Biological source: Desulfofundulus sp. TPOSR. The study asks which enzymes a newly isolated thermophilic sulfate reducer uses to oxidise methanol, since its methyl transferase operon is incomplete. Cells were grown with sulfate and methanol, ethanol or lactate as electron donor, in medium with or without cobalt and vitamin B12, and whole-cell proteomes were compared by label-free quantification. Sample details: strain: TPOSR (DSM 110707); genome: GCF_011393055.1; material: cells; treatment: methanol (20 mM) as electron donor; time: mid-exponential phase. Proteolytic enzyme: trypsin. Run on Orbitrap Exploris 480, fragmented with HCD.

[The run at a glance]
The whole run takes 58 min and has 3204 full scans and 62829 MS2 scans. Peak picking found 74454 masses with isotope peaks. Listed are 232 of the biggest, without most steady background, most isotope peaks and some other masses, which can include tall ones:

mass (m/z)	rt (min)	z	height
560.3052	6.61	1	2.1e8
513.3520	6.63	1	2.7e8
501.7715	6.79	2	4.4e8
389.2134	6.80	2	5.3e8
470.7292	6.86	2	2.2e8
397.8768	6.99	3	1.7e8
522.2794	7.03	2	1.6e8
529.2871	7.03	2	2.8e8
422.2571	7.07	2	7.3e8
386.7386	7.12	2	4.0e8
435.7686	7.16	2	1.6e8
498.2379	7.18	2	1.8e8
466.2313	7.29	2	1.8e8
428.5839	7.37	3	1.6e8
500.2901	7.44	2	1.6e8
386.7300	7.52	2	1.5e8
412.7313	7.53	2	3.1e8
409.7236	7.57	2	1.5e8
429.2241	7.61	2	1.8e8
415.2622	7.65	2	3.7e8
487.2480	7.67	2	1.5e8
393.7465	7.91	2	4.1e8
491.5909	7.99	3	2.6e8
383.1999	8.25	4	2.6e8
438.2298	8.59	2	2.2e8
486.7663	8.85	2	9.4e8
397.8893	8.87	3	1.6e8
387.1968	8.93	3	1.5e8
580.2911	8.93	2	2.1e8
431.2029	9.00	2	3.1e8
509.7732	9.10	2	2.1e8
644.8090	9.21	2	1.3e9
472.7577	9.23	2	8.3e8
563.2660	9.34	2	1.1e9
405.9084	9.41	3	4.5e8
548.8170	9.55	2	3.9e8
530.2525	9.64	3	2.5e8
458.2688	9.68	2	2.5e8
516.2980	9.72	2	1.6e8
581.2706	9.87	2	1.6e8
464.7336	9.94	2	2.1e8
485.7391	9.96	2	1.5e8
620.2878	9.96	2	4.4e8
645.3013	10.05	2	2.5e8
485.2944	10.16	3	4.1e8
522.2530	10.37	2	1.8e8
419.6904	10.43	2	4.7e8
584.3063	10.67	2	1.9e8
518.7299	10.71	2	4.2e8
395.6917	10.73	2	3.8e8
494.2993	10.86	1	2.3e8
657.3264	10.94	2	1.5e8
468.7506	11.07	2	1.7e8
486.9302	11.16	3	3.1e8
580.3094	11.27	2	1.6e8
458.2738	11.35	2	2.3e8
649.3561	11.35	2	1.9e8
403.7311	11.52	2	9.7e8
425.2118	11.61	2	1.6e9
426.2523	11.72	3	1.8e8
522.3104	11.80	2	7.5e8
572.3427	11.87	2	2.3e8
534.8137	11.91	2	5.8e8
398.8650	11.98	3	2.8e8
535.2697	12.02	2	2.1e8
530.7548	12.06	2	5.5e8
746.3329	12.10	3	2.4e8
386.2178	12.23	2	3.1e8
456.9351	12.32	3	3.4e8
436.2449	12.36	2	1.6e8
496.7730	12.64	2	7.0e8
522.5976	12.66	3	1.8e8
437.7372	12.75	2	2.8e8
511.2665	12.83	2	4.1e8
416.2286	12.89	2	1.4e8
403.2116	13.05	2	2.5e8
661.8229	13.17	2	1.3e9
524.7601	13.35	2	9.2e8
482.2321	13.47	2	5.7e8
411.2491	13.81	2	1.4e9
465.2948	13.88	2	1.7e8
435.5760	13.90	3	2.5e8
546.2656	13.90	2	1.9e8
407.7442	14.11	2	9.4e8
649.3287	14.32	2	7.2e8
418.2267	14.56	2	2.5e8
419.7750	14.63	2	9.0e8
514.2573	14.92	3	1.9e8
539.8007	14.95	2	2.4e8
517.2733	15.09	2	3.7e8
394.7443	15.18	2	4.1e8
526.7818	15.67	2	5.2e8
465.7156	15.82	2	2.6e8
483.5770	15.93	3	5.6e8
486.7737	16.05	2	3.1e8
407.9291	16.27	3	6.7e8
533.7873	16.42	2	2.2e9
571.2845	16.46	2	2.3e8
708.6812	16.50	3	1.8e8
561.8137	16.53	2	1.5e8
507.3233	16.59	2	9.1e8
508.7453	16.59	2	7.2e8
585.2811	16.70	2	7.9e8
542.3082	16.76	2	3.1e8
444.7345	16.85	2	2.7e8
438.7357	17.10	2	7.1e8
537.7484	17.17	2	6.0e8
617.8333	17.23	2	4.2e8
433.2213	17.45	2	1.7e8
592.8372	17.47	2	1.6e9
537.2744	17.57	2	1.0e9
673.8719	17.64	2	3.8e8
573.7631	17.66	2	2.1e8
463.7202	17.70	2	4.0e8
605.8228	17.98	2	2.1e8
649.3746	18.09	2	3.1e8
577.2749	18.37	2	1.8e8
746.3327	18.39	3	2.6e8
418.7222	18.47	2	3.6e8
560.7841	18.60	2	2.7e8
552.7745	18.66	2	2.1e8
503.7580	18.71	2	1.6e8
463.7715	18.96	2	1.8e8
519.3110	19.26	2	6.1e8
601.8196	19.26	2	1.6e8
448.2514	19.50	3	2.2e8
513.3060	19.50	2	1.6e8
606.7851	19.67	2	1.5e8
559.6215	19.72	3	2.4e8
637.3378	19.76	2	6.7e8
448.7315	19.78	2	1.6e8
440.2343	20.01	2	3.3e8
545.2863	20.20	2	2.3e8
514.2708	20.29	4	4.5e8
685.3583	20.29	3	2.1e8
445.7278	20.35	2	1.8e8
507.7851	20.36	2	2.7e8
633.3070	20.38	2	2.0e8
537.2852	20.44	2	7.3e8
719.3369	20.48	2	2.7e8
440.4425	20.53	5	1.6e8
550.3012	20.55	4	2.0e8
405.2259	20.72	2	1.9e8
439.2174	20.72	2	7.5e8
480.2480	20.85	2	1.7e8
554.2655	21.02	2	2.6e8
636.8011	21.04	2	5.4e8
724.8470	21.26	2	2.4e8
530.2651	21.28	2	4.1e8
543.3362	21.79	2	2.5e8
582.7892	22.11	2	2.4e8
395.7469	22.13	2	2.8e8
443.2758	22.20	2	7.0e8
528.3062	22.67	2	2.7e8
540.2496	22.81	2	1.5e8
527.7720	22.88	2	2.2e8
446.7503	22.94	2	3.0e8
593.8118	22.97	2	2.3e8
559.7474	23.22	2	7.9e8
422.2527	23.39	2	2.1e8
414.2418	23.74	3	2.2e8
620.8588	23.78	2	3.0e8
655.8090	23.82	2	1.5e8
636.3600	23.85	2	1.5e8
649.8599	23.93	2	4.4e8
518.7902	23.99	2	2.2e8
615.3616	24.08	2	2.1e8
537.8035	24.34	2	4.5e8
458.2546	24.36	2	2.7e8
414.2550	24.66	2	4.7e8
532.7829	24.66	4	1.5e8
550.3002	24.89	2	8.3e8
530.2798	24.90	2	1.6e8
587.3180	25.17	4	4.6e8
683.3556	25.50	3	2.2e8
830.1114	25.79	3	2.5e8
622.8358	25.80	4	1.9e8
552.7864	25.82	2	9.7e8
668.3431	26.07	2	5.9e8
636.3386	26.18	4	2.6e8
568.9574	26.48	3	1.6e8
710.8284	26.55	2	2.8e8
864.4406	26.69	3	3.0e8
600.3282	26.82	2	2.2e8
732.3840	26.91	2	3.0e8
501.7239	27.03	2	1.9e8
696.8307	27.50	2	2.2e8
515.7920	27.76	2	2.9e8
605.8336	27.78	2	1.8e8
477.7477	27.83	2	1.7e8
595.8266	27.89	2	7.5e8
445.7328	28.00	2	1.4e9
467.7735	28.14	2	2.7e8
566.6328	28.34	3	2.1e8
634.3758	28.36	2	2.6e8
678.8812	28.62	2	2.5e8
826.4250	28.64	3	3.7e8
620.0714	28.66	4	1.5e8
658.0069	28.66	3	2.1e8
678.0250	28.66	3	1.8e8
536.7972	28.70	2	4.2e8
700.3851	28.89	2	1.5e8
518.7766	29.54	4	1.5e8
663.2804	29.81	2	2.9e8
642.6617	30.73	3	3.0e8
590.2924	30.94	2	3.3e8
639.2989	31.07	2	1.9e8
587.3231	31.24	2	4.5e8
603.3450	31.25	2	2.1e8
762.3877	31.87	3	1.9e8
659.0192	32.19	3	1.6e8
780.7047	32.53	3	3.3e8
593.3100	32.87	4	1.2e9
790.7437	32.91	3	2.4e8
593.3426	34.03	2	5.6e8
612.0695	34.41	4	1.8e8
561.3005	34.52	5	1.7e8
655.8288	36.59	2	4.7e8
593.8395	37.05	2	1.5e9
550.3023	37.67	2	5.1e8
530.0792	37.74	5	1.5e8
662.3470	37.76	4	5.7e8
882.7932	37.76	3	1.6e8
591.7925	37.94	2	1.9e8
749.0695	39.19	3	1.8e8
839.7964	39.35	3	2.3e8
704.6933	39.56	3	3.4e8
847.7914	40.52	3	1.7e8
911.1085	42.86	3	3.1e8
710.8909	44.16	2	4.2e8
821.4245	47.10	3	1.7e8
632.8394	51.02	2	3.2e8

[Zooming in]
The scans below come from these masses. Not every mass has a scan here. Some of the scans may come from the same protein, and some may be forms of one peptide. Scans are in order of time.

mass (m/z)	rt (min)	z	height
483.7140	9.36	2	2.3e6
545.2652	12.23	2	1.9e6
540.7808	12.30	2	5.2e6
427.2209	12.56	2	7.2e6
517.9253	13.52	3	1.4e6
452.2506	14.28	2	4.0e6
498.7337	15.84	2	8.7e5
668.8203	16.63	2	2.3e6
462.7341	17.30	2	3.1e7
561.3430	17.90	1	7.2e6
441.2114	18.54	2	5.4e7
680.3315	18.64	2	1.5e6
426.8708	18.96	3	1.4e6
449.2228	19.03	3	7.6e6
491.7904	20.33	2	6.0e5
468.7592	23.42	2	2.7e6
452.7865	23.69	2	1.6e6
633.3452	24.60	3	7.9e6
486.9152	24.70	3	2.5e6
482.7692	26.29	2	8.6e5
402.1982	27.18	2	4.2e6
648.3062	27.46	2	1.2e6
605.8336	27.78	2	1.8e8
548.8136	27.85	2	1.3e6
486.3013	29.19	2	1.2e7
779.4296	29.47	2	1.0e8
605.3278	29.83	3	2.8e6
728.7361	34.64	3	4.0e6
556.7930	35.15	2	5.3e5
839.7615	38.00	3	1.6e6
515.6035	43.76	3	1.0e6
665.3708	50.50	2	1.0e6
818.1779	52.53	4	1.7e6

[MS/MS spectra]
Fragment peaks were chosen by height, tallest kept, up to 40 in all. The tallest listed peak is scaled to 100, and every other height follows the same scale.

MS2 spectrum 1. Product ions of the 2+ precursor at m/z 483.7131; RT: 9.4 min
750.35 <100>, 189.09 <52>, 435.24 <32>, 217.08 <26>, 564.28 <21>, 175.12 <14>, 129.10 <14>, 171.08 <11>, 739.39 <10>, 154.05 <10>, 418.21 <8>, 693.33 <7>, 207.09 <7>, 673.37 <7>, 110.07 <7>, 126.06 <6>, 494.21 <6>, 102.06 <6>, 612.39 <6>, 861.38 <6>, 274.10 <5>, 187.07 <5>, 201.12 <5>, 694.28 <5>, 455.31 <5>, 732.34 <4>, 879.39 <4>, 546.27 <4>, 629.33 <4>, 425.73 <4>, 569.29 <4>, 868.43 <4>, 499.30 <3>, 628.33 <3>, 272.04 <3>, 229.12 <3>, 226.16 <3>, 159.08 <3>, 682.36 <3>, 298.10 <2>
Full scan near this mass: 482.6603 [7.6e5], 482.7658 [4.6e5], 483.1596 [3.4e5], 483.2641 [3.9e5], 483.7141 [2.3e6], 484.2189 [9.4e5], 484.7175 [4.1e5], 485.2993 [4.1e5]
Putative peptide: SEGEEPYR
Confidence: 99%
Ion assignments: 102.06 [imm. E], 159.08 [internal EG-CO], 175.12 [y1+], 187.07 [internal EG], 189.09 [a2+], 217.08 [b2+], 274.10 [b3+], 418.21 [y3-NH3+], 435.24 [y3+], 546.27 [y4-H2O+], 564.28 [y4+], 693.33 [y5+], 750.35 [y6+], 861.38 [y7-H2O+], 879.39 [y7+]

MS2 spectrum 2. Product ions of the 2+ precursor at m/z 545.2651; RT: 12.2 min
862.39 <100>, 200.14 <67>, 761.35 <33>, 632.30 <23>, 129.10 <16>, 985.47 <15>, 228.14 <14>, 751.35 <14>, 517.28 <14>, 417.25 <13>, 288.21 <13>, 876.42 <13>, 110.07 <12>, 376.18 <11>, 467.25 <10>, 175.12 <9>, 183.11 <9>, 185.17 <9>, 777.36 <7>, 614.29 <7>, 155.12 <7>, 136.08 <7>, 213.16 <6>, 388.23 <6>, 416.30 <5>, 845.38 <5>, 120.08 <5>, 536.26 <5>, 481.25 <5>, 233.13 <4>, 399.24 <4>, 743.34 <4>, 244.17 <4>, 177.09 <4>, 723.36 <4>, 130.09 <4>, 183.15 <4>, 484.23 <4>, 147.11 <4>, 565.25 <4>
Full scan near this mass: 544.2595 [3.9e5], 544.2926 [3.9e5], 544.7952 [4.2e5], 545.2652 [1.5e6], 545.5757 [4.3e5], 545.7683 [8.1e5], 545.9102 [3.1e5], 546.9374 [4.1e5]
Putative peptide: NLTEDEVNR
Confidence: 99%
Ion assignments: 175.12 [y1+], 200.14 [a2+], 228.14 [b2+], 388.23 [y3+], 517.28 [y4+], 536.26 [prec-H2O++], 614.29 [y5-H2O+], 632.30 [y5+], 743.34 [y6-H2O+], 761.35 [y6+], 862.39 [y7+]

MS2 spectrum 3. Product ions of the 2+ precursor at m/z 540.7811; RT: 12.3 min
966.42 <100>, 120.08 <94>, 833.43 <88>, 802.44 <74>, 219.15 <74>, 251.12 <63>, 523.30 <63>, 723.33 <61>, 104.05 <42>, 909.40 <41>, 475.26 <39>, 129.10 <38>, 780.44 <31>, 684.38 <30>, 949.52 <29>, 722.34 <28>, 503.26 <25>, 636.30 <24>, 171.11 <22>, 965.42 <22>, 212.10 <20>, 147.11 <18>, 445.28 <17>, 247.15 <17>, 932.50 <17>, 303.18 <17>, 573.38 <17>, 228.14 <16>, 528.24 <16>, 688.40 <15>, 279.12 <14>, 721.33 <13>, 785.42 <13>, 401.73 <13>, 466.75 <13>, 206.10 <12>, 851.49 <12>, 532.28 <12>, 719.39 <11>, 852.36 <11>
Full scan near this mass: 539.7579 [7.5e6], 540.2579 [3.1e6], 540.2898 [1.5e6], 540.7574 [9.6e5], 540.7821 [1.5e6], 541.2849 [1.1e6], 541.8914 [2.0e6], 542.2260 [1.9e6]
Putative peptide: MFNDKGQLK
Confidence: 99%
Ion assignments: 104.05 [imm. M], 120.08 [imm. F], 129.10 [y1-H2O+], 147.11 [y1+], 251.12 [a2+], 279.12 [b2+], 401.73 [y7++], 445.28 [y4+], 466.75 [y8-NH3++], 475.26 [y8++], 532.28 [prec-NH3++], 573.38 [y5+], 688.40 [y6+], 785.42 [y7-NH3+], 802.44 [y7+], 932.50 [y8-NH3+], 949.52 [y8+]

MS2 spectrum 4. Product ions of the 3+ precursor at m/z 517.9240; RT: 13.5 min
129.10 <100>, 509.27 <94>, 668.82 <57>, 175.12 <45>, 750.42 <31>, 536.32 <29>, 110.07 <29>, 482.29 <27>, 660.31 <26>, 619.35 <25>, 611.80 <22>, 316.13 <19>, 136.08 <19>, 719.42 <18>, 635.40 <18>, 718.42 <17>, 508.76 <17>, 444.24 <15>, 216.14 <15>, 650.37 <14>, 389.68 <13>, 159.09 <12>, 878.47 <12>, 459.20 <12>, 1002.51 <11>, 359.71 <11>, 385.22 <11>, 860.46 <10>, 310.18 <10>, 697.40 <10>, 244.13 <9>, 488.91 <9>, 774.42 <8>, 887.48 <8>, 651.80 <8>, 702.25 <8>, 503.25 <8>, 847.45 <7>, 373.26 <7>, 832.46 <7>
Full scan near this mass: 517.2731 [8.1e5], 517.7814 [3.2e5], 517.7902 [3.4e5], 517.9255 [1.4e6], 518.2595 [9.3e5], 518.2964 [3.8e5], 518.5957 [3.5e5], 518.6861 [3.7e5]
Putative peptide: SKNGYDHDVYVVR
Confidence: 99%
Ion assignments: 110.07 [imm. H], 136.08 [imm. Y], 175.12 [y1+], 216.14 [b2+], 373.26 [y3+], 444.24 [y7++], 488.91 [y12+++], 536.32 [y4+], 611.80 [y10++], 635.40 [y5+], 660.31 [y11-NH3++], 668.82 [y11++], 750.42 [y6+], 887.48 [y7+], 1002.51 [y8+]

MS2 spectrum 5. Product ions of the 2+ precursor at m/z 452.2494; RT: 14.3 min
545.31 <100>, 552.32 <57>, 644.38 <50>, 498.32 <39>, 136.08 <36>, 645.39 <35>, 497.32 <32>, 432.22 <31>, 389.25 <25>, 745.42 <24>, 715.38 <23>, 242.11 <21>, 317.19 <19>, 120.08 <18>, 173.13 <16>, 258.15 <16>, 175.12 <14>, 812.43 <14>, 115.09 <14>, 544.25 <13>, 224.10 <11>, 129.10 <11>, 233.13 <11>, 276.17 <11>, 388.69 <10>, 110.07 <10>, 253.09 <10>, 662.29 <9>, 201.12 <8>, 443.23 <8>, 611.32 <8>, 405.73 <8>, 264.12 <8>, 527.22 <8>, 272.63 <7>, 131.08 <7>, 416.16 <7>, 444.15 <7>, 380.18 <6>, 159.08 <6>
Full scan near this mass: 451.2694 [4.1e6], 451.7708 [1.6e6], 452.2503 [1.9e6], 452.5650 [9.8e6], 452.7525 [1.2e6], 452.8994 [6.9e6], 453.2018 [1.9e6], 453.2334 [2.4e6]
Putative peptide: GTTVLDAAR
Confidence: 99%
Ion assignments: 131.08 [a2+], 159.08 [b2+], 175.12 [y1+], 242.11 [b3-H2O+], 317.19 [y3+], 432.22 [y4+], 545.31 [y5+], 644.38 [y6+], 745.42 [y7+]

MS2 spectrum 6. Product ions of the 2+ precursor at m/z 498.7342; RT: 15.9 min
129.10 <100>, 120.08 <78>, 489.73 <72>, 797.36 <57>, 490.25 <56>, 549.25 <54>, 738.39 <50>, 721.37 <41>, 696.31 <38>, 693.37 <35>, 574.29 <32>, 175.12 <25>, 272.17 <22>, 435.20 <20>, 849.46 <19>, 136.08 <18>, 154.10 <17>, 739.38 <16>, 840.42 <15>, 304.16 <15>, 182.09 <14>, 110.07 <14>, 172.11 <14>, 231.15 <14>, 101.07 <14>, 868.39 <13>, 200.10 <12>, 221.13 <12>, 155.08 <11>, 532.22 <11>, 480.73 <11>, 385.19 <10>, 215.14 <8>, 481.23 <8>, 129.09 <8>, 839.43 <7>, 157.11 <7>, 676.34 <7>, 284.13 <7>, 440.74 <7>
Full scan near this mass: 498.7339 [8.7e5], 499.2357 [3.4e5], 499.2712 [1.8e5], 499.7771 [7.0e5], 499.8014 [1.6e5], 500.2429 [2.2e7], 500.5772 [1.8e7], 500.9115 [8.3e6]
Putative peptide: QATFNMER
Confidence: 99%
Ion assignments: 101.07 [a1+], 120.08 [imm. F], 157.11 [y1-H2O+], 172.11 [a2+], 175.12 [y1+], 182.09 [b2-H2O+], 200.10 [b2+], 284.13 [b3-NH3+], 304.16 [y2+], 435.20 [y3+], 489.73 [prec-H2O++], 532.22 [y4-NH3+], 549.25 [y4+], 696.31 [y5+], 797.36 [y6+], 868.39 [y7+]

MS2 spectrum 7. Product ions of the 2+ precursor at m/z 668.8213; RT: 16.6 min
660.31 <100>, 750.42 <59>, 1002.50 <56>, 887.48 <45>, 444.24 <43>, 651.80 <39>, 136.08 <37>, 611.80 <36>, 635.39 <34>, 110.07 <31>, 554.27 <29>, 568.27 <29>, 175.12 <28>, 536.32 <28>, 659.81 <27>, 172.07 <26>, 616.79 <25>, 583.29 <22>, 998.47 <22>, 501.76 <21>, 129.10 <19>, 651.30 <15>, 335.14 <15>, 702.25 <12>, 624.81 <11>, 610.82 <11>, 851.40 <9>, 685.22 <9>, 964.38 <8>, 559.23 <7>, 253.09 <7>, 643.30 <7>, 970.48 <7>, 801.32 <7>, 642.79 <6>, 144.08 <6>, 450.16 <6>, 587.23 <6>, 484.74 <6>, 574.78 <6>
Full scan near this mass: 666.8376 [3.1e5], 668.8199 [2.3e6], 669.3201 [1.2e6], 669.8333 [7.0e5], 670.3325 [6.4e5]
Against scan 4, this peptide measures about 215.12 Da lighter. Recurring here: scan 4's y1+, y4+, y5+, y6+, y7+, y7++, y8+ and y10++.
Putative peptide: NGYDHDVYVVR
Confidence: 99%
Ion assignments: 110.07 [imm. H], 136.08 [imm. Y], 144.08 [a2+], 172.07 [b2+], 175.12 [y1+], 253.09 [internal DH], 335.14 [b3+], 444.24 [y7++], 450.16 [b4+], 501.76 [y8++], 536.32 [y4+], 583.29 [y9++], 587.23 [b5+], 611.80 [y10++], 635.39 [y5+], 659.81 [prec-H2O++], 660.31 [prec-NH3++], 702.25 [b6+], 750.42 [y6+], 801.32 [b7+], 887.48 [y7+], 964.38 [b8+], 1002.50 [y8+]

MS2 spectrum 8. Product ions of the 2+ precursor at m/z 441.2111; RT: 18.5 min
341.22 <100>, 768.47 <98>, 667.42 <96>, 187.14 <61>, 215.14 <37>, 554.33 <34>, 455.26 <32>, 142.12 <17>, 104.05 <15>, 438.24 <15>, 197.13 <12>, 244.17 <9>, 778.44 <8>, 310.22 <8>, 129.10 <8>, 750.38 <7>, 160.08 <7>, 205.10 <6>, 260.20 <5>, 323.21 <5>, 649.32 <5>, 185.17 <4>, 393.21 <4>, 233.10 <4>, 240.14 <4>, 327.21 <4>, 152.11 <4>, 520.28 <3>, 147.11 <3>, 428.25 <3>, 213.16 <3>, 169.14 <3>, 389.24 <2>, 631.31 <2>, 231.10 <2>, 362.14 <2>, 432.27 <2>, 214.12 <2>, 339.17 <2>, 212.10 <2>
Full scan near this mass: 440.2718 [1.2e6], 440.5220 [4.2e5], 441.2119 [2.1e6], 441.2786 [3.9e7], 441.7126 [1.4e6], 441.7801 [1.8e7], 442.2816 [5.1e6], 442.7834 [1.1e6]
Putative peptide: MTEMEKL
Confidence: 85%
Ion assignments: 104.05 [imm. M], 205.10 [a2+], 233.10 [b2+], 260.20 [y2+], 362.14 [b3+], 389.24 [y3+], 520.28 [y4+], 631.31 [y5-H2O+], 649.32 [y5+], 750.38 [y6+]

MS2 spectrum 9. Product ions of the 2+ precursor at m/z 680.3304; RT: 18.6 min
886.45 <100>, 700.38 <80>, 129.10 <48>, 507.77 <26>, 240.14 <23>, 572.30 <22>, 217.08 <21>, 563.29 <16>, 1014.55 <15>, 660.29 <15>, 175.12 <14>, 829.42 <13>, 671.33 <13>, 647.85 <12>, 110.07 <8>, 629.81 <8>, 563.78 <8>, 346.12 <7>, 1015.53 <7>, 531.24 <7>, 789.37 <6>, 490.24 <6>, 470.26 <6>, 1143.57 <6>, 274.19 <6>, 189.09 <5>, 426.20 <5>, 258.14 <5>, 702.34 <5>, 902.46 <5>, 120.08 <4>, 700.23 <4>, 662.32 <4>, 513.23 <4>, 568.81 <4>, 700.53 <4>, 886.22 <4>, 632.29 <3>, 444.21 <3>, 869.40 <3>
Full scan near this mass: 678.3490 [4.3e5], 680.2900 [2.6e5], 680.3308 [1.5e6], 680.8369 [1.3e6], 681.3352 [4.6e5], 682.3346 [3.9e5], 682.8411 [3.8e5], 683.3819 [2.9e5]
Putative peptide: TDEKGEPLWER
Confidence: 90%
Ion assignments: 175.12 [y1+], 189.09 [a2+], 217.08 [b2+], 240.14 [internal EK-H2O], 258.14 [internal EK], 346.12 [b3+], 444.21 [internal EKGE], 490.24 [y3+], 507.77 [y8++], 513.23 [b5-H2O+], 531.24 [b5+], 563.29 [y9-H2O++], 563.78 [y9-NH3++], 572.30 [y9++], 629.81 [y10++], 632.29 [a6+], 660.29 [b6+], 671.33 [prec-H2O++], 700.38 [y5+], 829.42 [y6+], 886.45 [y7+], 1014.55 [y8+], 1143.57 [y9+]

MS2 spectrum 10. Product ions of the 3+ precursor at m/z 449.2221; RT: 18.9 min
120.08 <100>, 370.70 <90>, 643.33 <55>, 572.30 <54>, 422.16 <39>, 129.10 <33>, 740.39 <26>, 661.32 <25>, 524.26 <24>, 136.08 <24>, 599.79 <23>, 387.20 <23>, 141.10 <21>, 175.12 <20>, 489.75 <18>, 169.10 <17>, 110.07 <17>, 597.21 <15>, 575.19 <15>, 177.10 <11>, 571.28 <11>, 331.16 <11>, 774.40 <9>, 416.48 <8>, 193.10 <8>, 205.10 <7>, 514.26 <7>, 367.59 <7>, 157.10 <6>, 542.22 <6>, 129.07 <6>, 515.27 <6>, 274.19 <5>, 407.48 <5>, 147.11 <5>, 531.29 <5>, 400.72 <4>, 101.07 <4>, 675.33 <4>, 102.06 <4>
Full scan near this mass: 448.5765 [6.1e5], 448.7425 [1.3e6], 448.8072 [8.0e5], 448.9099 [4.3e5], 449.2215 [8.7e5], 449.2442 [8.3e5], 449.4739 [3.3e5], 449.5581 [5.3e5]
Putative peptide: FGYGFIHHPDR
Confidence: 99%
Ion assignments: 110.07 [imm. H], 120.08 [imm. F], 136.08 [imm. Y], 175.12 [y1+], 177.10 [a2+], 205.10 [b2+], 331.16 [y5++], 387.20 [y3+], 489.75 [y8++], 524.26 [y4+], 571.28 [y9++], 599.79 [y10++], 661.32 [y5+], 774.40 [y6+]

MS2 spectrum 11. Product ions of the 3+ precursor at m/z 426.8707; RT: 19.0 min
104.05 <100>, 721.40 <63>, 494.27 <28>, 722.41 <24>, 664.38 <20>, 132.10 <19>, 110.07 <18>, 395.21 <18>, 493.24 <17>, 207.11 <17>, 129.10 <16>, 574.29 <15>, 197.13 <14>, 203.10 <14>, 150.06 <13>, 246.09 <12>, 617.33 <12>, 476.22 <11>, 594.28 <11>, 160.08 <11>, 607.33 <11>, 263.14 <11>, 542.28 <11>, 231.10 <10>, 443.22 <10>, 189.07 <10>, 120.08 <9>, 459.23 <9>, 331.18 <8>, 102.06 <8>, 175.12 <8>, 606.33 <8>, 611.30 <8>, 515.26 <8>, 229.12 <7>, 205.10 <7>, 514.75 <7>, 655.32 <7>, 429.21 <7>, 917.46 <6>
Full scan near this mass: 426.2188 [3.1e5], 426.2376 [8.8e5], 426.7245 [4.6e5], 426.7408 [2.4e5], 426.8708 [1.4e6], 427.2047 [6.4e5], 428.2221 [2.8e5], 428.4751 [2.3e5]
Putative peptide: MTEM[Oxidation]EKLHIM
Confidence: 70%
Ion assignments: 102.06 [imm. E], 104.05 [imm. M], 110.07 [imm. H], 150.06 [y1+], 205.10 [a2+], 263.14 [y2+], 459.23 [y7++], 514.75 [y8-H2O++], 917.46 [y7+]

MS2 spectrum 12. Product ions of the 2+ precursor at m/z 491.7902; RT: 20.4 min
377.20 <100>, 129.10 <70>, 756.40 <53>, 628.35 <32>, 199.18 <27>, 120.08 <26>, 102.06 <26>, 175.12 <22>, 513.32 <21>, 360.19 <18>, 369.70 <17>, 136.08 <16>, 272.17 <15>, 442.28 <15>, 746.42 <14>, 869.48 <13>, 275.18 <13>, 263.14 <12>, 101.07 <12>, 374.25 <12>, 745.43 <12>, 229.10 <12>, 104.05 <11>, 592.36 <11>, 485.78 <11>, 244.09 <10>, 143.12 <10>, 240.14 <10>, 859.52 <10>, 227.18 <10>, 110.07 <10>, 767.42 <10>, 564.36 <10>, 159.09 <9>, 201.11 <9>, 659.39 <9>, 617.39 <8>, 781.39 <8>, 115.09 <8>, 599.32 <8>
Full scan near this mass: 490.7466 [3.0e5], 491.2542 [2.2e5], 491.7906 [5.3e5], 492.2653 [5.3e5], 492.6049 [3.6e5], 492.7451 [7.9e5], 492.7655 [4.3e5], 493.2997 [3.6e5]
Putative peptide: LLQDAGLPR
Confidence: 99%
Ion assignments: 101.07 [imm. Q], 175.12 [y1+], 199.18 [a2+], 227.18 [b2+], 244.09 [internal DAG], 272.17 [y2+], 369.70 [y7-H2O++], 442.28 [y4+], 513.32 [y5+], 628.35 [y6+], 756.40 [y7+], 869.48 [y8+]

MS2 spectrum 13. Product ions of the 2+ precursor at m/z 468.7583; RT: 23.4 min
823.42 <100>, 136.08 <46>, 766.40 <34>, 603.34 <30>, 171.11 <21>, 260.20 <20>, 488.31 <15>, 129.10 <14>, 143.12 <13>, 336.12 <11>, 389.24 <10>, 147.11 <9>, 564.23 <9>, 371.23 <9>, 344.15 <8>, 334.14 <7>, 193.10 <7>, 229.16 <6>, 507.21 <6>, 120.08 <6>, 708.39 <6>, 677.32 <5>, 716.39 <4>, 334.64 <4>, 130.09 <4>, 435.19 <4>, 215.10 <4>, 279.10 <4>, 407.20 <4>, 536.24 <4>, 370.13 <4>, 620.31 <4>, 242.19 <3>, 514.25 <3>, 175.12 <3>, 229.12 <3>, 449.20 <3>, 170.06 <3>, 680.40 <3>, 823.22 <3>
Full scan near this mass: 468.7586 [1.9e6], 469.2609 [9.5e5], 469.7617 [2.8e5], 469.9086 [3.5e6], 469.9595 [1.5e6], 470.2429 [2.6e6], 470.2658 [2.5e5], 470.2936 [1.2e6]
Putative peptide: VSFDVEKL
Confidence: 98%
Ion assignments: 120.08 [imm. F], 242.19 [y2-H2O+], 260.20 [y2+], 344.15 [internal DVE], 371.23 [y3-H2O+], 389.24 [y3+], 449.20 [b4+], 488.31 [y4+], 603.34 [y5+], 677.32 [b6+]

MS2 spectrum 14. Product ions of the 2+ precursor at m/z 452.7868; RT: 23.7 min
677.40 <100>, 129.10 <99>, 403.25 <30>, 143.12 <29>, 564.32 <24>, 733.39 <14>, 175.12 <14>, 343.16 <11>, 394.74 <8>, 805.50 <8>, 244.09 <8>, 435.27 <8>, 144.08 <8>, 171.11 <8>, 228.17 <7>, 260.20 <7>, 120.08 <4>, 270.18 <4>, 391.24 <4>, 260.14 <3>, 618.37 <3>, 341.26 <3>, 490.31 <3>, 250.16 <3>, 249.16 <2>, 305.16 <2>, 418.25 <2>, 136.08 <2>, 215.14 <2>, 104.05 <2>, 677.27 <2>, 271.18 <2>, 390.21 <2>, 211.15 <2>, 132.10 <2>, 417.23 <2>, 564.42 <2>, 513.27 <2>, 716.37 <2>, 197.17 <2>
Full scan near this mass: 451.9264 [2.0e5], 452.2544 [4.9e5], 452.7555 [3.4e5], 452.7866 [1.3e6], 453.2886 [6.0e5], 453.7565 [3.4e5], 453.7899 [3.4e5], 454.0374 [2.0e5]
Putative peptide: VKLEFLR
Confidence: 99%
Ion assignments: 120.08 [imm. F], 175.12 [y1+], 211.15 [b2-NH3+], 228.17 [b2+], 271.18 [y2-NH3+], 341.26 [b3+], 394.74 [y6-NH3++], 403.25 [y6++], 418.25 [y3-NH3+], 435.27 [y3+], 564.32 [y4+], 677.40 [y5+], 805.50 [y6+]

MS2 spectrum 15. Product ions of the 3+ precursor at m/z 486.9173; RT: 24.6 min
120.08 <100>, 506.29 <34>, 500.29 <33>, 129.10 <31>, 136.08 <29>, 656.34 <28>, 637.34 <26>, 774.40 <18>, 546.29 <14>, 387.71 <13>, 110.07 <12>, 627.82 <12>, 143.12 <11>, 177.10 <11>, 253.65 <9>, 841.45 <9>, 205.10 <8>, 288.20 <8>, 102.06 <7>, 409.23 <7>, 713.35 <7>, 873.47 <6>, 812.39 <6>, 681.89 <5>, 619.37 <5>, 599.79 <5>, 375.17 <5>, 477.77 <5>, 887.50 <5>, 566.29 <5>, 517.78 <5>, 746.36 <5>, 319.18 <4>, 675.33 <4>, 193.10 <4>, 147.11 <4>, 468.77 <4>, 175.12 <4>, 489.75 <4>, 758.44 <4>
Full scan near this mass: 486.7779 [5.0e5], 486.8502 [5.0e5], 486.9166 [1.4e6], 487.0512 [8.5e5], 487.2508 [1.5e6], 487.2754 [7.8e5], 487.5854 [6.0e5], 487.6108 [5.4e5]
Relative to scan 10, this peptide measures about 113.09 Da heavier. Shared peaks include that scan's b2+. Shifted by that mass, divided by the ion's charge: scan 10's y1+ to 288.20 (y2+ here), y3+ to 500.29 (y4+ here), y4+ to 637.34 (y5+ here), y5+ to 774.40 (y6+ here), y5++ to 387.71 (y6++ here).
Putative peptide: FGYGFIHHPDRL
Confidence: 99%
Ion assignments: 110.07 [imm. H], 120.08 [imm. F], 136.08 [imm. Y], 177.10 [a2+], 205.10 [b2+], 288.20 [y2+], 319.18 [y5++], 387.71 [y6++], 500.29 [y4+], 517.78 [y8++], 546.29 [y9++], 627.82 [y10++], 637.34 [y5+], 656.34 [y11++], 774.40 [y6+], 887.50 [y7+]

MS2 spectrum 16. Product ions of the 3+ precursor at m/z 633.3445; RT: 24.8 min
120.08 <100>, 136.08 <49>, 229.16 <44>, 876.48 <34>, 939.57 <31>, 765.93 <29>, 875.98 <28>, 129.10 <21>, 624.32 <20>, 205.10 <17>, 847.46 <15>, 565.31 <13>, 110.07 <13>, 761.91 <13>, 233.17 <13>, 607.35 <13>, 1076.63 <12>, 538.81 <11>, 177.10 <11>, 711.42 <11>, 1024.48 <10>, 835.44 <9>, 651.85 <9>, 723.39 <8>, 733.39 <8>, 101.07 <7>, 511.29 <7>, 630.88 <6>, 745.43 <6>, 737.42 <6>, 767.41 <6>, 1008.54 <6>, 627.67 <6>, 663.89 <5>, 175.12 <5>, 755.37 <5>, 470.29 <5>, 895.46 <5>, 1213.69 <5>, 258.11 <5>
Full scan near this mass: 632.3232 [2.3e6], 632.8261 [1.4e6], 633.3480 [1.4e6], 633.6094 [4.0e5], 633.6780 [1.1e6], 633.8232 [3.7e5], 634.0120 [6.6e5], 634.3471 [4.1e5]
Compared with scan 15, this peptide measures about 439.28 Da heavier. Recurring here: that scan's b2+. Moved by the same mass, divided by the ion's charge: that scan's y4+ to 939.57 (y8+ here), y5+ to 1076.63 (y9+ here), y5++ to 538.81 (y9++ here), y6+ to 1213.69 (y10+ here), y6++ to 607.35 (y10++ here).
Putative peptide: FGYGFIHHPDRLTKPL
Confidence: 99%
Ion assignments: 110.07 [imm. H], 120.08 [imm. F], 136.08 [imm. Y], 177.10 [a2+], 205.10 [b2+], 229.16 [y2+], 470.29 [y8++], 538.81 [y9++], 565.31 [y14+++], 607.35 [y10++], 627.67 [prec-NH3+++], 663.89 [y11++], 737.42 [y12++], 765.93 [y13++], 835.44 [b14++], 847.46 [y14++], 875.98 [y15++], 876.48 [y15++ isotope], 939.57 [y8+], 1076.63 [y9+], 1213.69 [y10+]

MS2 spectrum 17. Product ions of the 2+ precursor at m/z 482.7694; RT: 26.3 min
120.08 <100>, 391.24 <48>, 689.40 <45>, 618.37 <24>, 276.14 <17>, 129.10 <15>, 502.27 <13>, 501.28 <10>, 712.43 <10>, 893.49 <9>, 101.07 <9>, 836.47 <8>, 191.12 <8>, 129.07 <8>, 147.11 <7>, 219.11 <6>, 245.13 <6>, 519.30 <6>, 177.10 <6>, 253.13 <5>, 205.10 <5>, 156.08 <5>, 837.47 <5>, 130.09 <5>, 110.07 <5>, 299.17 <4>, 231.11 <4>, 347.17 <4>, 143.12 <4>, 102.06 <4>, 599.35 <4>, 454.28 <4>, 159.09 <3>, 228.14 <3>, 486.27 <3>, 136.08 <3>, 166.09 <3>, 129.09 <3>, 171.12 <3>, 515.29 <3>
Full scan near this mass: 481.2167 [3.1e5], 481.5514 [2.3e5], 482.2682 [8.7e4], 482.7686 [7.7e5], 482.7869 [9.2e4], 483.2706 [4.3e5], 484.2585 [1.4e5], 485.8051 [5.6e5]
Putative peptide: AGFAVQPFK
Confidence: 99%
Ion assignments: 101.07 [a2+], 120.08 [imm. F], 129.07 [b2+], 129.10 [y1-H2O+], 130.09 [y1-NH3+], 143.12 [internal AV-CO], 147.11 [y1+], 171.12 [internal AV], 177.10 [internal GF-CO], 191.12 [internal FA-CO], 205.10 [internal GF], 219.11 [internal FA], 228.14 [internal VQ], 245.13 [internal PF], 276.14 [b3+], 299.17 [internal AVQ], 347.17 [b4+], 391.24 [y3+], 501.28 [y4-H2O+], 502.27 [y4-NH3+], 519.30 [y4+], 618.37 [y5+], 689.40 [y6+], 836.47 [y7+], 893.49 [y8+]

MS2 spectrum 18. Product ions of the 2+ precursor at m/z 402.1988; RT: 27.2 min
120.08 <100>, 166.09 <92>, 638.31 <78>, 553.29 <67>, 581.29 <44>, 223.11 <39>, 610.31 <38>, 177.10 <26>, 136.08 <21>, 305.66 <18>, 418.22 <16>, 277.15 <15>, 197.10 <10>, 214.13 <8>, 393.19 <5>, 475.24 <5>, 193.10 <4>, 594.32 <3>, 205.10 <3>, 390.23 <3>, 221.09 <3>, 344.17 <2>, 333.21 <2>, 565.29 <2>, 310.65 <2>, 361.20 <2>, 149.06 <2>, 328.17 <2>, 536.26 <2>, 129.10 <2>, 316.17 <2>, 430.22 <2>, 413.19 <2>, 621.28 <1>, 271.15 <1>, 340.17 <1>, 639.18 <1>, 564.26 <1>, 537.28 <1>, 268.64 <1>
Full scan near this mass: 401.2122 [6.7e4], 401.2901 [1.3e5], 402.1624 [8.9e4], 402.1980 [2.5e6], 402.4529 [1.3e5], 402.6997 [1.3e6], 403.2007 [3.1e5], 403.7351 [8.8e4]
Putative peptide: GRFGYGF
Confidence: 98%
Ion assignments: 120.08 [imm. F], 136.08 [imm. Y], 166.09 [y1+], 193.10 [internal GY-CO], 197.10 [b2-NH3+], 205.10 [y2-H2O+], 214.13 [b2+], 221.09 [internal GY], 223.11 [y2+], 310.65 [b6-H2O++], 333.21 [a3+], 344.17 [b3-NH3+], 361.20 [b3+], 390.23 [a4+], 393.19 [prec-H2O++], 418.22 [b4+], 553.29 [a5+], 564.26 [b5-NH3+], 581.29 [b5+], 610.31 [a6+], 621.28 [b6-NH3+], 638.31 [b6+]

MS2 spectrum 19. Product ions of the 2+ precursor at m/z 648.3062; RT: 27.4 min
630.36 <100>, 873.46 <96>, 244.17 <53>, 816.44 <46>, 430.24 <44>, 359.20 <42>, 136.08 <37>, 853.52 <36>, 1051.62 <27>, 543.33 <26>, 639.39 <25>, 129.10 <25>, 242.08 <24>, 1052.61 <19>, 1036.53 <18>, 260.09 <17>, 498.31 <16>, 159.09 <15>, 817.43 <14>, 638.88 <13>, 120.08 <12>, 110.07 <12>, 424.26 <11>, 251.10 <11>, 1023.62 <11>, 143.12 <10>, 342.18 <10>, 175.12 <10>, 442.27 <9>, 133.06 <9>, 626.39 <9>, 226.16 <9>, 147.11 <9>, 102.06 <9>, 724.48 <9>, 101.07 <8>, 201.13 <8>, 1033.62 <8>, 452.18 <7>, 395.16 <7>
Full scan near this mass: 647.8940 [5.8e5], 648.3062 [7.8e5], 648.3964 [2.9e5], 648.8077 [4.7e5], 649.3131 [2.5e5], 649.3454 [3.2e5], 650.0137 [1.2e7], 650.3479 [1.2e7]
Putative peptide: GSDYGWSLAPSR
Confidence: 99%
Ion assignments: 136.08 [imm. Y], 159.09 [imm. W], 175.12 [y1+], 201.13 [internal SL], 242.08 [b3-H2O+], 260.09 [b3+], 342.18 [y3-NH3+], 359.20 [y3+], 430.24 [y4+], 543.33 [y5+], 630.36 [y6+], 816.44 [y7+], 873.46 [y8+], 1036.53 [y9+]
Likely co-fragmented peptide: RLIDILEPTPK (2+, m/z 647.89): 147.11 [y1+], 244.17 [y2+], 442.27 [y4+], 498.31 [b4+], 724.48 [b6+], 853.52 [b7+], 1051.62 [b9+]

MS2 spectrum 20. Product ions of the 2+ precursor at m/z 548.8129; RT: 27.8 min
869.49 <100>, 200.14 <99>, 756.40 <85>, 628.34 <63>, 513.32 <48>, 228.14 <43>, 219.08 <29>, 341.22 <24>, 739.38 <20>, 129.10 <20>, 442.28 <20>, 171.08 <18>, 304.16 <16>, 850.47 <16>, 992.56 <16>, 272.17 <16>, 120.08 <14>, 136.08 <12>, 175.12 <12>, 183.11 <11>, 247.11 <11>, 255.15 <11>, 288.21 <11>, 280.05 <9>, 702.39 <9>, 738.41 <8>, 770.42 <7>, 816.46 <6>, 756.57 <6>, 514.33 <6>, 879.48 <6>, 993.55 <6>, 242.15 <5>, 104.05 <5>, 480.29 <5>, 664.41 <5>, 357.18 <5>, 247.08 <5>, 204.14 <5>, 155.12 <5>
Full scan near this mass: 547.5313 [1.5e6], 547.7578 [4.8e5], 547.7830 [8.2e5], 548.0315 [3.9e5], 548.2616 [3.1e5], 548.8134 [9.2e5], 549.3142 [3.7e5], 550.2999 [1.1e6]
Relative to scan 12, this peptide measures about 114.05 Da heavier. The peaks in common include that scan's y1+, y2+, y4+, y5+, y6+, y7+ and y8+. Moved by the same mass: that scan's b2+ to 341.22 (b3+ here).
Putative peptide: NLLQDAGLPR
Confidence: 99%
Ion assignments: 175.12 [y1+], 200.14 [a2+], 228.14 [b2+], 242.15 [internal LQ], 255.15 [y2-NH3+], 272.17 [y2+], 341.22 [b3+], 357.18 [internal LQD], 442.28 [y4+], 513.32 [y5+], 628.34 [y6+], 739.38 [y7-NH3+], 756.40 [y7+], 869.49 [y8+]

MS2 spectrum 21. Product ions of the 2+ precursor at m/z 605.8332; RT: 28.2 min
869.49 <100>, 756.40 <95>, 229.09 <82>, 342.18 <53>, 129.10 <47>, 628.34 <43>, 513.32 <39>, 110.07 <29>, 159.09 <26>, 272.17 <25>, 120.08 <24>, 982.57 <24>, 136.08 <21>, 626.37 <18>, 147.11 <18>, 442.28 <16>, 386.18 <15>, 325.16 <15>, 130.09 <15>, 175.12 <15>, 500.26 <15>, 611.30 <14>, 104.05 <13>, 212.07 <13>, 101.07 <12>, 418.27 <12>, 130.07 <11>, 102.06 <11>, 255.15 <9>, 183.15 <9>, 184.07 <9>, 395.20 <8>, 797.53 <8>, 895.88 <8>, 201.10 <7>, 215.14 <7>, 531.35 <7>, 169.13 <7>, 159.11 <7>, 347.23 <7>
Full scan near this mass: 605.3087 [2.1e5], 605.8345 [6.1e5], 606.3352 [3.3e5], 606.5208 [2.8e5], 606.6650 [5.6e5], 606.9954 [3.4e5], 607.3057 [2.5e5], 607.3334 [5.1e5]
Compared with scan 20, the neutral mass is about 114.04 Da heavier. Recurring here: scan 20's y1+, y2+, y4+, y5+, y6+, y7+ and y8+. Shifted by that mass: scan 20's b2+ to 342.18 (b3+ here).
Putative peptide: NNLLQDAGLPR
Confidence: 99%
Ion assignments: 101.07 [imm. Q], 175.12 [y1+], 201.10 [a2+], 212.07 [b2-NH3+], 229.09 [b2+], 255.15 [y2-NH3+], 272.17 [y2+], 325.16 [b3-NH3+], 342.18 [b3+], 442.28 [y4+], 513.32 [y5+], 628.34 [y6+], 756.40 [y7+], 869.49 [y8+], 982.57 [y9+]

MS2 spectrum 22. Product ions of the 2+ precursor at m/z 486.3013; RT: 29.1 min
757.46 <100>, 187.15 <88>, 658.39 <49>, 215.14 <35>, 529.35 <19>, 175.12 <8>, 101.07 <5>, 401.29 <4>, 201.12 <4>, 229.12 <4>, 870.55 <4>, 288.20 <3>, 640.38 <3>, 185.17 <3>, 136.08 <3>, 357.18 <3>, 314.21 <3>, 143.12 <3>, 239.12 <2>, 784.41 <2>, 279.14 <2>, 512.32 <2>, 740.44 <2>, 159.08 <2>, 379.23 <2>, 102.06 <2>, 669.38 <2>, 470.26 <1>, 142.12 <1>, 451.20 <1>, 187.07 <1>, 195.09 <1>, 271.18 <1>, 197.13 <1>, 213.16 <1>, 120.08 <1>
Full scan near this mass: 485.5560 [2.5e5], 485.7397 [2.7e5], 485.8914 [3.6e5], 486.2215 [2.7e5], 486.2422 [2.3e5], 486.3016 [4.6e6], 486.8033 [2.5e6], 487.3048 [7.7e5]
Putative peptide: TLVEQLIR
Confidence: 99%
Ion assignments: 101.07 [imm. Q], 102.06 [imm. E], 175.12 [y1+], 185.17 [internal LV-CO], 187.15 [a2+], 197.13 [b2-H2O+], 201.12 [internal VE-CO], 213.16 [internal LV], 215.14 [b2+], 229.12 [internal VE], 271.18 [y2-NH3+], 288.20 [y2+], 314.21 [b3+], 357.18 [internal VEQ], 379.23 [y6++], 401.29 [y3+], 470.26 [internal LVEQ], 512.32 [y4-NH3+], 529.35 [y4+], 640.38 [y5-H2O+], 658.39 [y5+], 740.44 [y6-NH3+], 757.46 [y6+], 870.55 [y7+]

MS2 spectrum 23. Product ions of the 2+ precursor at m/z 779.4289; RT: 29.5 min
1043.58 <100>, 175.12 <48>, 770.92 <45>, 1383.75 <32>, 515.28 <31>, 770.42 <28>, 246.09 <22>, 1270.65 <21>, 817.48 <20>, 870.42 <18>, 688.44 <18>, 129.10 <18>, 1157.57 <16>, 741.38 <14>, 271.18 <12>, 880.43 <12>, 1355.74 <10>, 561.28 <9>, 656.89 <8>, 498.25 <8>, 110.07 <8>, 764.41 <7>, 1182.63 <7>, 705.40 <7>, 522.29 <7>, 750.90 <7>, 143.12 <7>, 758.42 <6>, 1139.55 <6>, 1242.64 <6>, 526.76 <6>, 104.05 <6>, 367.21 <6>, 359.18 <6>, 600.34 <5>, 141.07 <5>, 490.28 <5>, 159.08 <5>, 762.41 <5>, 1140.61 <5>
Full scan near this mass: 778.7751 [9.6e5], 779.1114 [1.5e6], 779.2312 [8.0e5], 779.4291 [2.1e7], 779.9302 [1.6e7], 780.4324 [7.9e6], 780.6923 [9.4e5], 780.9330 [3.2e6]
Putative peptide: MNLRPEEISSIIR
Confidence: 99%
Ion assignments: 104.05 [imm. M], 175.12 [y1+], 246.09 [b2+], 271.18 [y2-NH3+], 359.18 [b3+], 498.25 [b4-NH3+], 515.28 [b4+], 522.29 [y9++], 526.76 [b9-H2O++], 600.34 [y10++], 656.89 [y11++], 688.44 [y6+], 705.40 [y12-NH3++], 741.38 [b6+], 770.42 [prec-H2O++], 770.92 [prec-NH3++], 817.48 [y7+], 870.42 [b7+], 1043.58 [y9+], 1139.55 [b10-H2O+], 1157.57 [b10+], 1270.65 [b11+], 1355.74 [a12+], 1383.75 [b12+]

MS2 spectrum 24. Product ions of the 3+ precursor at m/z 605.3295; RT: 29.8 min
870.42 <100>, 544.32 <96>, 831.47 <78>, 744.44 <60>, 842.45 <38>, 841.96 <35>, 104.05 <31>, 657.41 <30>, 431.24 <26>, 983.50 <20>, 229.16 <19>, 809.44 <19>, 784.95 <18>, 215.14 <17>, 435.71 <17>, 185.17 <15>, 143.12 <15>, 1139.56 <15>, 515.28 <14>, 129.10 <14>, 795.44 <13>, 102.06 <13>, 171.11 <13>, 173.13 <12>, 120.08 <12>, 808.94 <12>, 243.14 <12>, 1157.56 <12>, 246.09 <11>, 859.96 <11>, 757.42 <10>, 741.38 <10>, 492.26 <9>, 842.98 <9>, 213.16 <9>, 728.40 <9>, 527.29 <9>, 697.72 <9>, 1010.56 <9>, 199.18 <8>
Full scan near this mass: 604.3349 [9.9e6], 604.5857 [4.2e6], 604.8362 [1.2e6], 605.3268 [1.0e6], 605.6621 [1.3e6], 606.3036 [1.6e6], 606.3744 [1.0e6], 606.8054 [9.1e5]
Relative to scan 23, the neutral mass is about 256.12 Da heavier. Recurring here: scan 23's b2+, b4+, b6+, b7+ and b10+. Shifted by that mass, divided by the ion's charge: scan 23's y1+ to 431.24 (y3+ here), y10++ to 728.40 (y12++ here), y11++ to 784.95 (y13++ here).
Putative peptide: MNLRPEEISSIIRQQ
Confidence: 99%
Ion assignments: 102.06 [imm. E], 104.05 [imm. M], 215.14 [internal EI-CO], 243.14 [internal EI], 246.09 [b2+], 431.24 [y3+], 435.71 [b7++], 492.26 [b8++], 515.28 [b4+], 527.29 [y4-NH3+], 544.32 [y4+], 657.41 [y5+], 728.40 [y12++], 741.38 [b6+], 744.44 [y6+], 784.95 [y13++], 831.47 [y7+], 841.96 [y14++], 870.42 [b7+], 983.50 [b8+], 1139.56 [b10-H2O+], 1157.56 [b10+]

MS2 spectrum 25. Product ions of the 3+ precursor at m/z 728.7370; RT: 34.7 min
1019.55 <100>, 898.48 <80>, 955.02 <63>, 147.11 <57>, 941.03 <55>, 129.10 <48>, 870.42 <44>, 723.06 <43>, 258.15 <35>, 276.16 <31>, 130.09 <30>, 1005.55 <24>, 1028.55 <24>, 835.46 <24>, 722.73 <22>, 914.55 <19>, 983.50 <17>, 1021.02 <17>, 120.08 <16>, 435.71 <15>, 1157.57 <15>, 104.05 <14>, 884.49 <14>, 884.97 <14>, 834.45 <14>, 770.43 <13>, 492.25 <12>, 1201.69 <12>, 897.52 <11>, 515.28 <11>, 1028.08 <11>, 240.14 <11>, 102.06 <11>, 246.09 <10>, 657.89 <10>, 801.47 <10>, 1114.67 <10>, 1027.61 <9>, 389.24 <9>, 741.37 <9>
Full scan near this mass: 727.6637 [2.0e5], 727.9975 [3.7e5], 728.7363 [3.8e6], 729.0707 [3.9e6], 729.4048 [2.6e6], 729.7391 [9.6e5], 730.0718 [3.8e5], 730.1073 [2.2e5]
Against scan 24, the neutral mass is about 370.22 Da heavier. Recurring here: that scan's b2+, b4+, b6+, b7+, b7++, b8+, b8++ and b10+. Shifted by that mass: scan 24's y3+ to 801.47 (y6+ here), y4+ to 914.55 (y7+ here), y6+ to 1114.67 (y9+ here), y7+ to 1201.69 (y10+ here).
Putative peptide: MNLRPEEISSIIRQQIEK
Confidence: 99%
Ion assignments: 102.06 [imm. E], 104.05 [imm. M], 129.10 [y1-H2O+], 130.09 [y1-NH3+], 147.11 [y1+], 246.09 [b2+], 258.15 [b4++], 276.16 [y2+], 389.24 [y3+], 435.71 [b7++], 492.25 [b8++], 515.28 [b4+], 657.89 [y11++], 722.73 [prec-H2O+++], 723.06 [prec-NH3+++], 741.37 [b6+], 770.43 [b13++], 801.47 [y6+], 834.45 [b14++], 835.46 [y14++], 870.42 [b7+], 897.52 [y7-NH3+], 898.48 [b15++], 914.55 [y7+], 955.02 [b16++], 983.50 [b8+], 1019.55 [b17++], 1114.67 [y9+], 1157.57 [b10+], 1201.69 [y10+]

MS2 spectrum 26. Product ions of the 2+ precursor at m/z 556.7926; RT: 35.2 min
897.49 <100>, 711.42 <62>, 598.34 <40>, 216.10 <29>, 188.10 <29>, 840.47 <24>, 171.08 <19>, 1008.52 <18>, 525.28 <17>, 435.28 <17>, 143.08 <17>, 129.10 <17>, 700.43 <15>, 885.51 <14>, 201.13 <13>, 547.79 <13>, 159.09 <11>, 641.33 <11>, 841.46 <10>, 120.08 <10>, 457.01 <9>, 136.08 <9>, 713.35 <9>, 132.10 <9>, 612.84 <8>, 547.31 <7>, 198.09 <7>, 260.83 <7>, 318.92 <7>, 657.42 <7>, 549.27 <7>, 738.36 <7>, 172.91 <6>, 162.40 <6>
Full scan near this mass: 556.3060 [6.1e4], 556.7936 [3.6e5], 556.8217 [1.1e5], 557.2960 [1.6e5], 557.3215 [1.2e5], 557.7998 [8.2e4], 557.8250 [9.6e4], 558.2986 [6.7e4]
Putative peptide: NTGELYRLF
Confidence: 99%
Ion assignments: 120.08 [imm. F], 136.08 [imm. Y], 188.10 [a2+], 198.09 [b2-H2O+], 216.10 [b2+], 435.28 [y3+], 547.79 [prec-H2O++], 598.34 [y4+], 711.42 [y5+], 840.47 [y6+], 897.49 [y7+]

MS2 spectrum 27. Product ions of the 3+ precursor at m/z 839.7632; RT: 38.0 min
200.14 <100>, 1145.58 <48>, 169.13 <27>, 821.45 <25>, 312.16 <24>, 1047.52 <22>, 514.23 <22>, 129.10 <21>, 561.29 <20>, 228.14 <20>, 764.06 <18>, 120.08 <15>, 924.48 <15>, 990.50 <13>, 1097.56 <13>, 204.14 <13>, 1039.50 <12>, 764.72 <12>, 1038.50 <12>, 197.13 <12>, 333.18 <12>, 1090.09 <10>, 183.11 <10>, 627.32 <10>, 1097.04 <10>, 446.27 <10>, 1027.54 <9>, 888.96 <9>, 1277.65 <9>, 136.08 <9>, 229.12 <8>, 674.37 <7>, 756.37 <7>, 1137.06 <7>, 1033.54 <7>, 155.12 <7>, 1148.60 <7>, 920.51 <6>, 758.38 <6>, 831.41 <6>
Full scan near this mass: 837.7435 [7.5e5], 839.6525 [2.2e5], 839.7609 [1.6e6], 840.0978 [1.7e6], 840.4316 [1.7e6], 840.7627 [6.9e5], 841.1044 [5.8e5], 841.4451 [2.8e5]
Putative peptide: NLPVDMAIEEKENNVFIDIEGK
Confidence: 99%
Ion assignments: 120.08 [imm. F], 129.10 [y1-H2O+], 169.13 [internal PV-CO], 197.13 [internal PV], 200.14 [a2+], 204.14 [y2+], 228.14 [b2+], 229.12 [internal ID], 312.16 [internal PVD], 333.18 [y3+], 446.27 [y4+], 514.23 [internal PVDMA], 561.29 [y5+], 627.32 [internal PVDMAI], 674.37 [y6+], 821.45 [y7+], 888.96 [y15++], 920.51 [y8+], 924.48 [y16++], 1038.50 [y18-H2O++], 1047.52 [y18++], 1097.04 [y19++], 1137.06 [y20-NH3++], 1145.58 [y20++], 1148.60 [y10+], 1277.65 [y11+]

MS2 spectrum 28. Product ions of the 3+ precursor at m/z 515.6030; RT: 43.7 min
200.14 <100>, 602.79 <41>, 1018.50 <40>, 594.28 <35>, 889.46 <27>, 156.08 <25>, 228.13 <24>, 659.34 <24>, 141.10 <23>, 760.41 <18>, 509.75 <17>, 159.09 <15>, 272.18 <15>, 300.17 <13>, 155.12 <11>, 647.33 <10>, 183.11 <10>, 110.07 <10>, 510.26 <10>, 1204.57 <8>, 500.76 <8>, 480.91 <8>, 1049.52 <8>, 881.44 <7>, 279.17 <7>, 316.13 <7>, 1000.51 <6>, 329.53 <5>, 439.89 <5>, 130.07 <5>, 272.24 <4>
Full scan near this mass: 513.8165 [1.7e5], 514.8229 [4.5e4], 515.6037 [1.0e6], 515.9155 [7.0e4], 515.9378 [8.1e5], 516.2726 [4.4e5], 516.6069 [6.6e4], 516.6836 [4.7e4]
Putative peptide: NIIWEELSRFTH
Confidence: 99%
Ion assignments: 110.07 [imm. H], 156.08 [y1+], 159.09 [imm. W], 200.14 [a2+], 228.13 [b2+], 272.18 [internal IW-CO], 300.17 [internal IW], 316.13 [internal WE], 439.89 [y10+++], 509.75 [y8++], 594.28 [y9-NH3++], 602.79 [y9++], 647.33 [y5+], 659.34 [y10++], 760.41 [y6+], 881.44 [b7-NH3+], 889.46 [y7+], 1018.50 [y8+], 1204.57 [y9+]

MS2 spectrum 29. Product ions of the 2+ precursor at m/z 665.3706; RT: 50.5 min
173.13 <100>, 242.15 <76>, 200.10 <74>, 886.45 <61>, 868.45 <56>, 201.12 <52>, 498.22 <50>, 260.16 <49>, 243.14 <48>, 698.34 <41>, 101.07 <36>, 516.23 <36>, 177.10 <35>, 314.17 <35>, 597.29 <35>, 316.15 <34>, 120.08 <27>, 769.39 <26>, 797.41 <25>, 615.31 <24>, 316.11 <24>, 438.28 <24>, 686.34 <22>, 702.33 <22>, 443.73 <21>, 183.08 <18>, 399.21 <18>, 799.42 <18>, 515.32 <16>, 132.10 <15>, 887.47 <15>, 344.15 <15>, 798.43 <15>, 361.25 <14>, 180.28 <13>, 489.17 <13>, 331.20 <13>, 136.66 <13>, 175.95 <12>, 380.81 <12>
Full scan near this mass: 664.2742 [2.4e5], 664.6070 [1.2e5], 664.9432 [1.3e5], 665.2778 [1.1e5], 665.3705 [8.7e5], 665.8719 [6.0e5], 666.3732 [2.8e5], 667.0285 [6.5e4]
Putative peptide: TVDEAVSLALAQL
Confidence: 99%
Ion assignments: 101.07 [imm. Q], 132.10 [y1+], 173.13 [a2+], 200.10 [internal AQ], 201.12 [b2+], 242.15 [y2-H2O+], 243.14 [y2-NH3+], 260.16 [y2+], 314.17 [y3-NH3+], 316.11 [internal DEA], 316.15 [b3+], 331.20 [y3+], 344.15 [internal VDE], 498.22 [b5-H2O+], 515.32 [y5+], 516.23 [b5+], 597.29 [b6-H2O+], 615.31 [b6+], 702.33 [b7+], 797.41 [b8-H2O+], 868.45 [b9-H2O+], 886.45 [b9+]

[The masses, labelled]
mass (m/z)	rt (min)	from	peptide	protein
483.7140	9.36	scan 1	SEGEEPYR	khpB
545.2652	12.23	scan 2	NLTEDEVNR	rpsM
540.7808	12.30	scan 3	MFNDKGQLK	clpX
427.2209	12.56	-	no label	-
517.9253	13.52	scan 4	SKNGYDHDVYVVR	PQQ-binding-like beta-propeller repeat protein (A0A6N7IQU8)
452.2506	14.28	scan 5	GTTVLDAAR	a variant or close relative of Formate dehydrogenase subunit alpha (A0A6N7IL58)
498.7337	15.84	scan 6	QATFNMER	DNA helicase/exodeoxyribonuclease V, subunit B (A0A1M6HA41)
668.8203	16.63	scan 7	NGYDHDVYVVR	PQQ-binding-like beta-propeller repeat protein (A0A6N7IQU8)
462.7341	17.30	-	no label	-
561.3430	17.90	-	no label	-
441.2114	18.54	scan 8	MTEMEKL	Coat F domain-containing protein (A0A1M6IJE2)
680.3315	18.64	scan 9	TDEKGEPLWER	PQQ-binding-like beta-propeller repeat protein (A0A6N7IQU8)
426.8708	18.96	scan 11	MTEM[Oxidation]EKLHIM (uncertain)	Coat F domain-containing protein (A0A1M6IJE2), if the peptide is right
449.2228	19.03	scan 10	FGYGFIHHPDR	Formate dehydrogenase subunit alpha (A0A6N7IL58)
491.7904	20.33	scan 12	LLQDAGLPR	Coat F domain-containing protein (A0A1M6IJE2)
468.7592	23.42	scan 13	VSFDVEKL	rplA
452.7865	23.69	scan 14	VKLEFLR	Transposase (A0A6N7IQ98)
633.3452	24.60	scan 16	FGYGFIHHPDRLTKPL	Formate dehydrogenase subunit alpha (A0A6N7IL58)
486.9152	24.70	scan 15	FGYGFIHHPDRL	Formate dehydrogenase subunit alpha (A0A6N7IL58)
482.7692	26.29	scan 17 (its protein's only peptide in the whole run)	AGFAVQPFK	cbiA (rests on one peptide)
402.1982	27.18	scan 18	GRFGYGF	Formate dehydrogenase subunit alpha (A0A6N7IL58)
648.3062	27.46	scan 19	GSDYGWSLAPSR	PQQ-binding-like beta-propeller repeat protein (A0A6N7IQU8)
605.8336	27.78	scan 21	NNLLQDAGLPR	Coat F domain-containing protein (A0A1M6IJE2)
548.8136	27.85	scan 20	NLLQDAGLPR	Coat F domain-containing protein (A0A1M6IJE2)
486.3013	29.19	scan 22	TLVEQLIR	rplA
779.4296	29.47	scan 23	MNLRPEEISSIIR	atpA
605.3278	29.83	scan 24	MNLRPEEISSIIRQQ	atpA
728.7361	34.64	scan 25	MNLRPEEISSIIRQQIEK	atpA
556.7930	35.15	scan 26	NTGELYRLF	Oligosaccharide amylase (A0A1M6EYI8)
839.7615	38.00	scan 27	NLPVDMAIEEKENNVFIDIEGK	khpB
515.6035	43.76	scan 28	NIIWEELSRFTH	a variant or close relative of Transposase (A0A6N7IQ98)
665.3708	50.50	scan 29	TVDEAVSLALAQL	khpB
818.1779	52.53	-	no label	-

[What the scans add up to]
- Scans 1, 27 and 29: 3 peptides of RNA-binding protein KhpB (khpB, A0A1M6D2K9, Desulfofundulus thermosubterraneus). These scans cover residues 10-22, 76-97 and 191-198 of its 206 residues.
- Scans 4, 7, 9 and 19: 4 peptides of PQQ-binding-like beta-propeller repeat protein (GFC01_06495, A0A6N7IQU8, Desulfofundulus thermobenzoicus). These scans cover residues 120-143 and 253-264 of its 441 residues.
- Scans 5, 10, 15, 16 and 18: 5 peptides of Formate dehydrogenase subunit alpha (GFC01_00115, A0A6N7IL58, Desulfofundulus thermobenzoicus) or of its close relatives.
- Scans 8, 12, 20 and 21: 4 peptides of Coat F domain-containing protein (SAMN02745219_02348, A0A1M6IJE2, Desulfofundulus thermosubterraneus). These scans cover residues 6-12 and 59-69 of its 73 residues. Scan 11 may belong here too.
- Scans 13 and 22: 2 peptides of Large ribosomal subunit protein uL1 (rplA, A0A1M6LZI2, Desulfofundulus thermosubterraneus). These scans cover residues 179-186 and 192-199 of its 232 residues.
- Scans 14 and 28: 2 peptides of Transposase (GFC01_08165, A0A6N7IQ98, Desulfofundulus thermobenzoicus) or of its close relatives.
- Scans 23, 24 and 25: 3 peptides of ATP synthase subunit alpha (atpA, A0A6N7IV09, Desulfofundulus thermobenzoicus). These scans cover residues 1-18 of its 511 residues.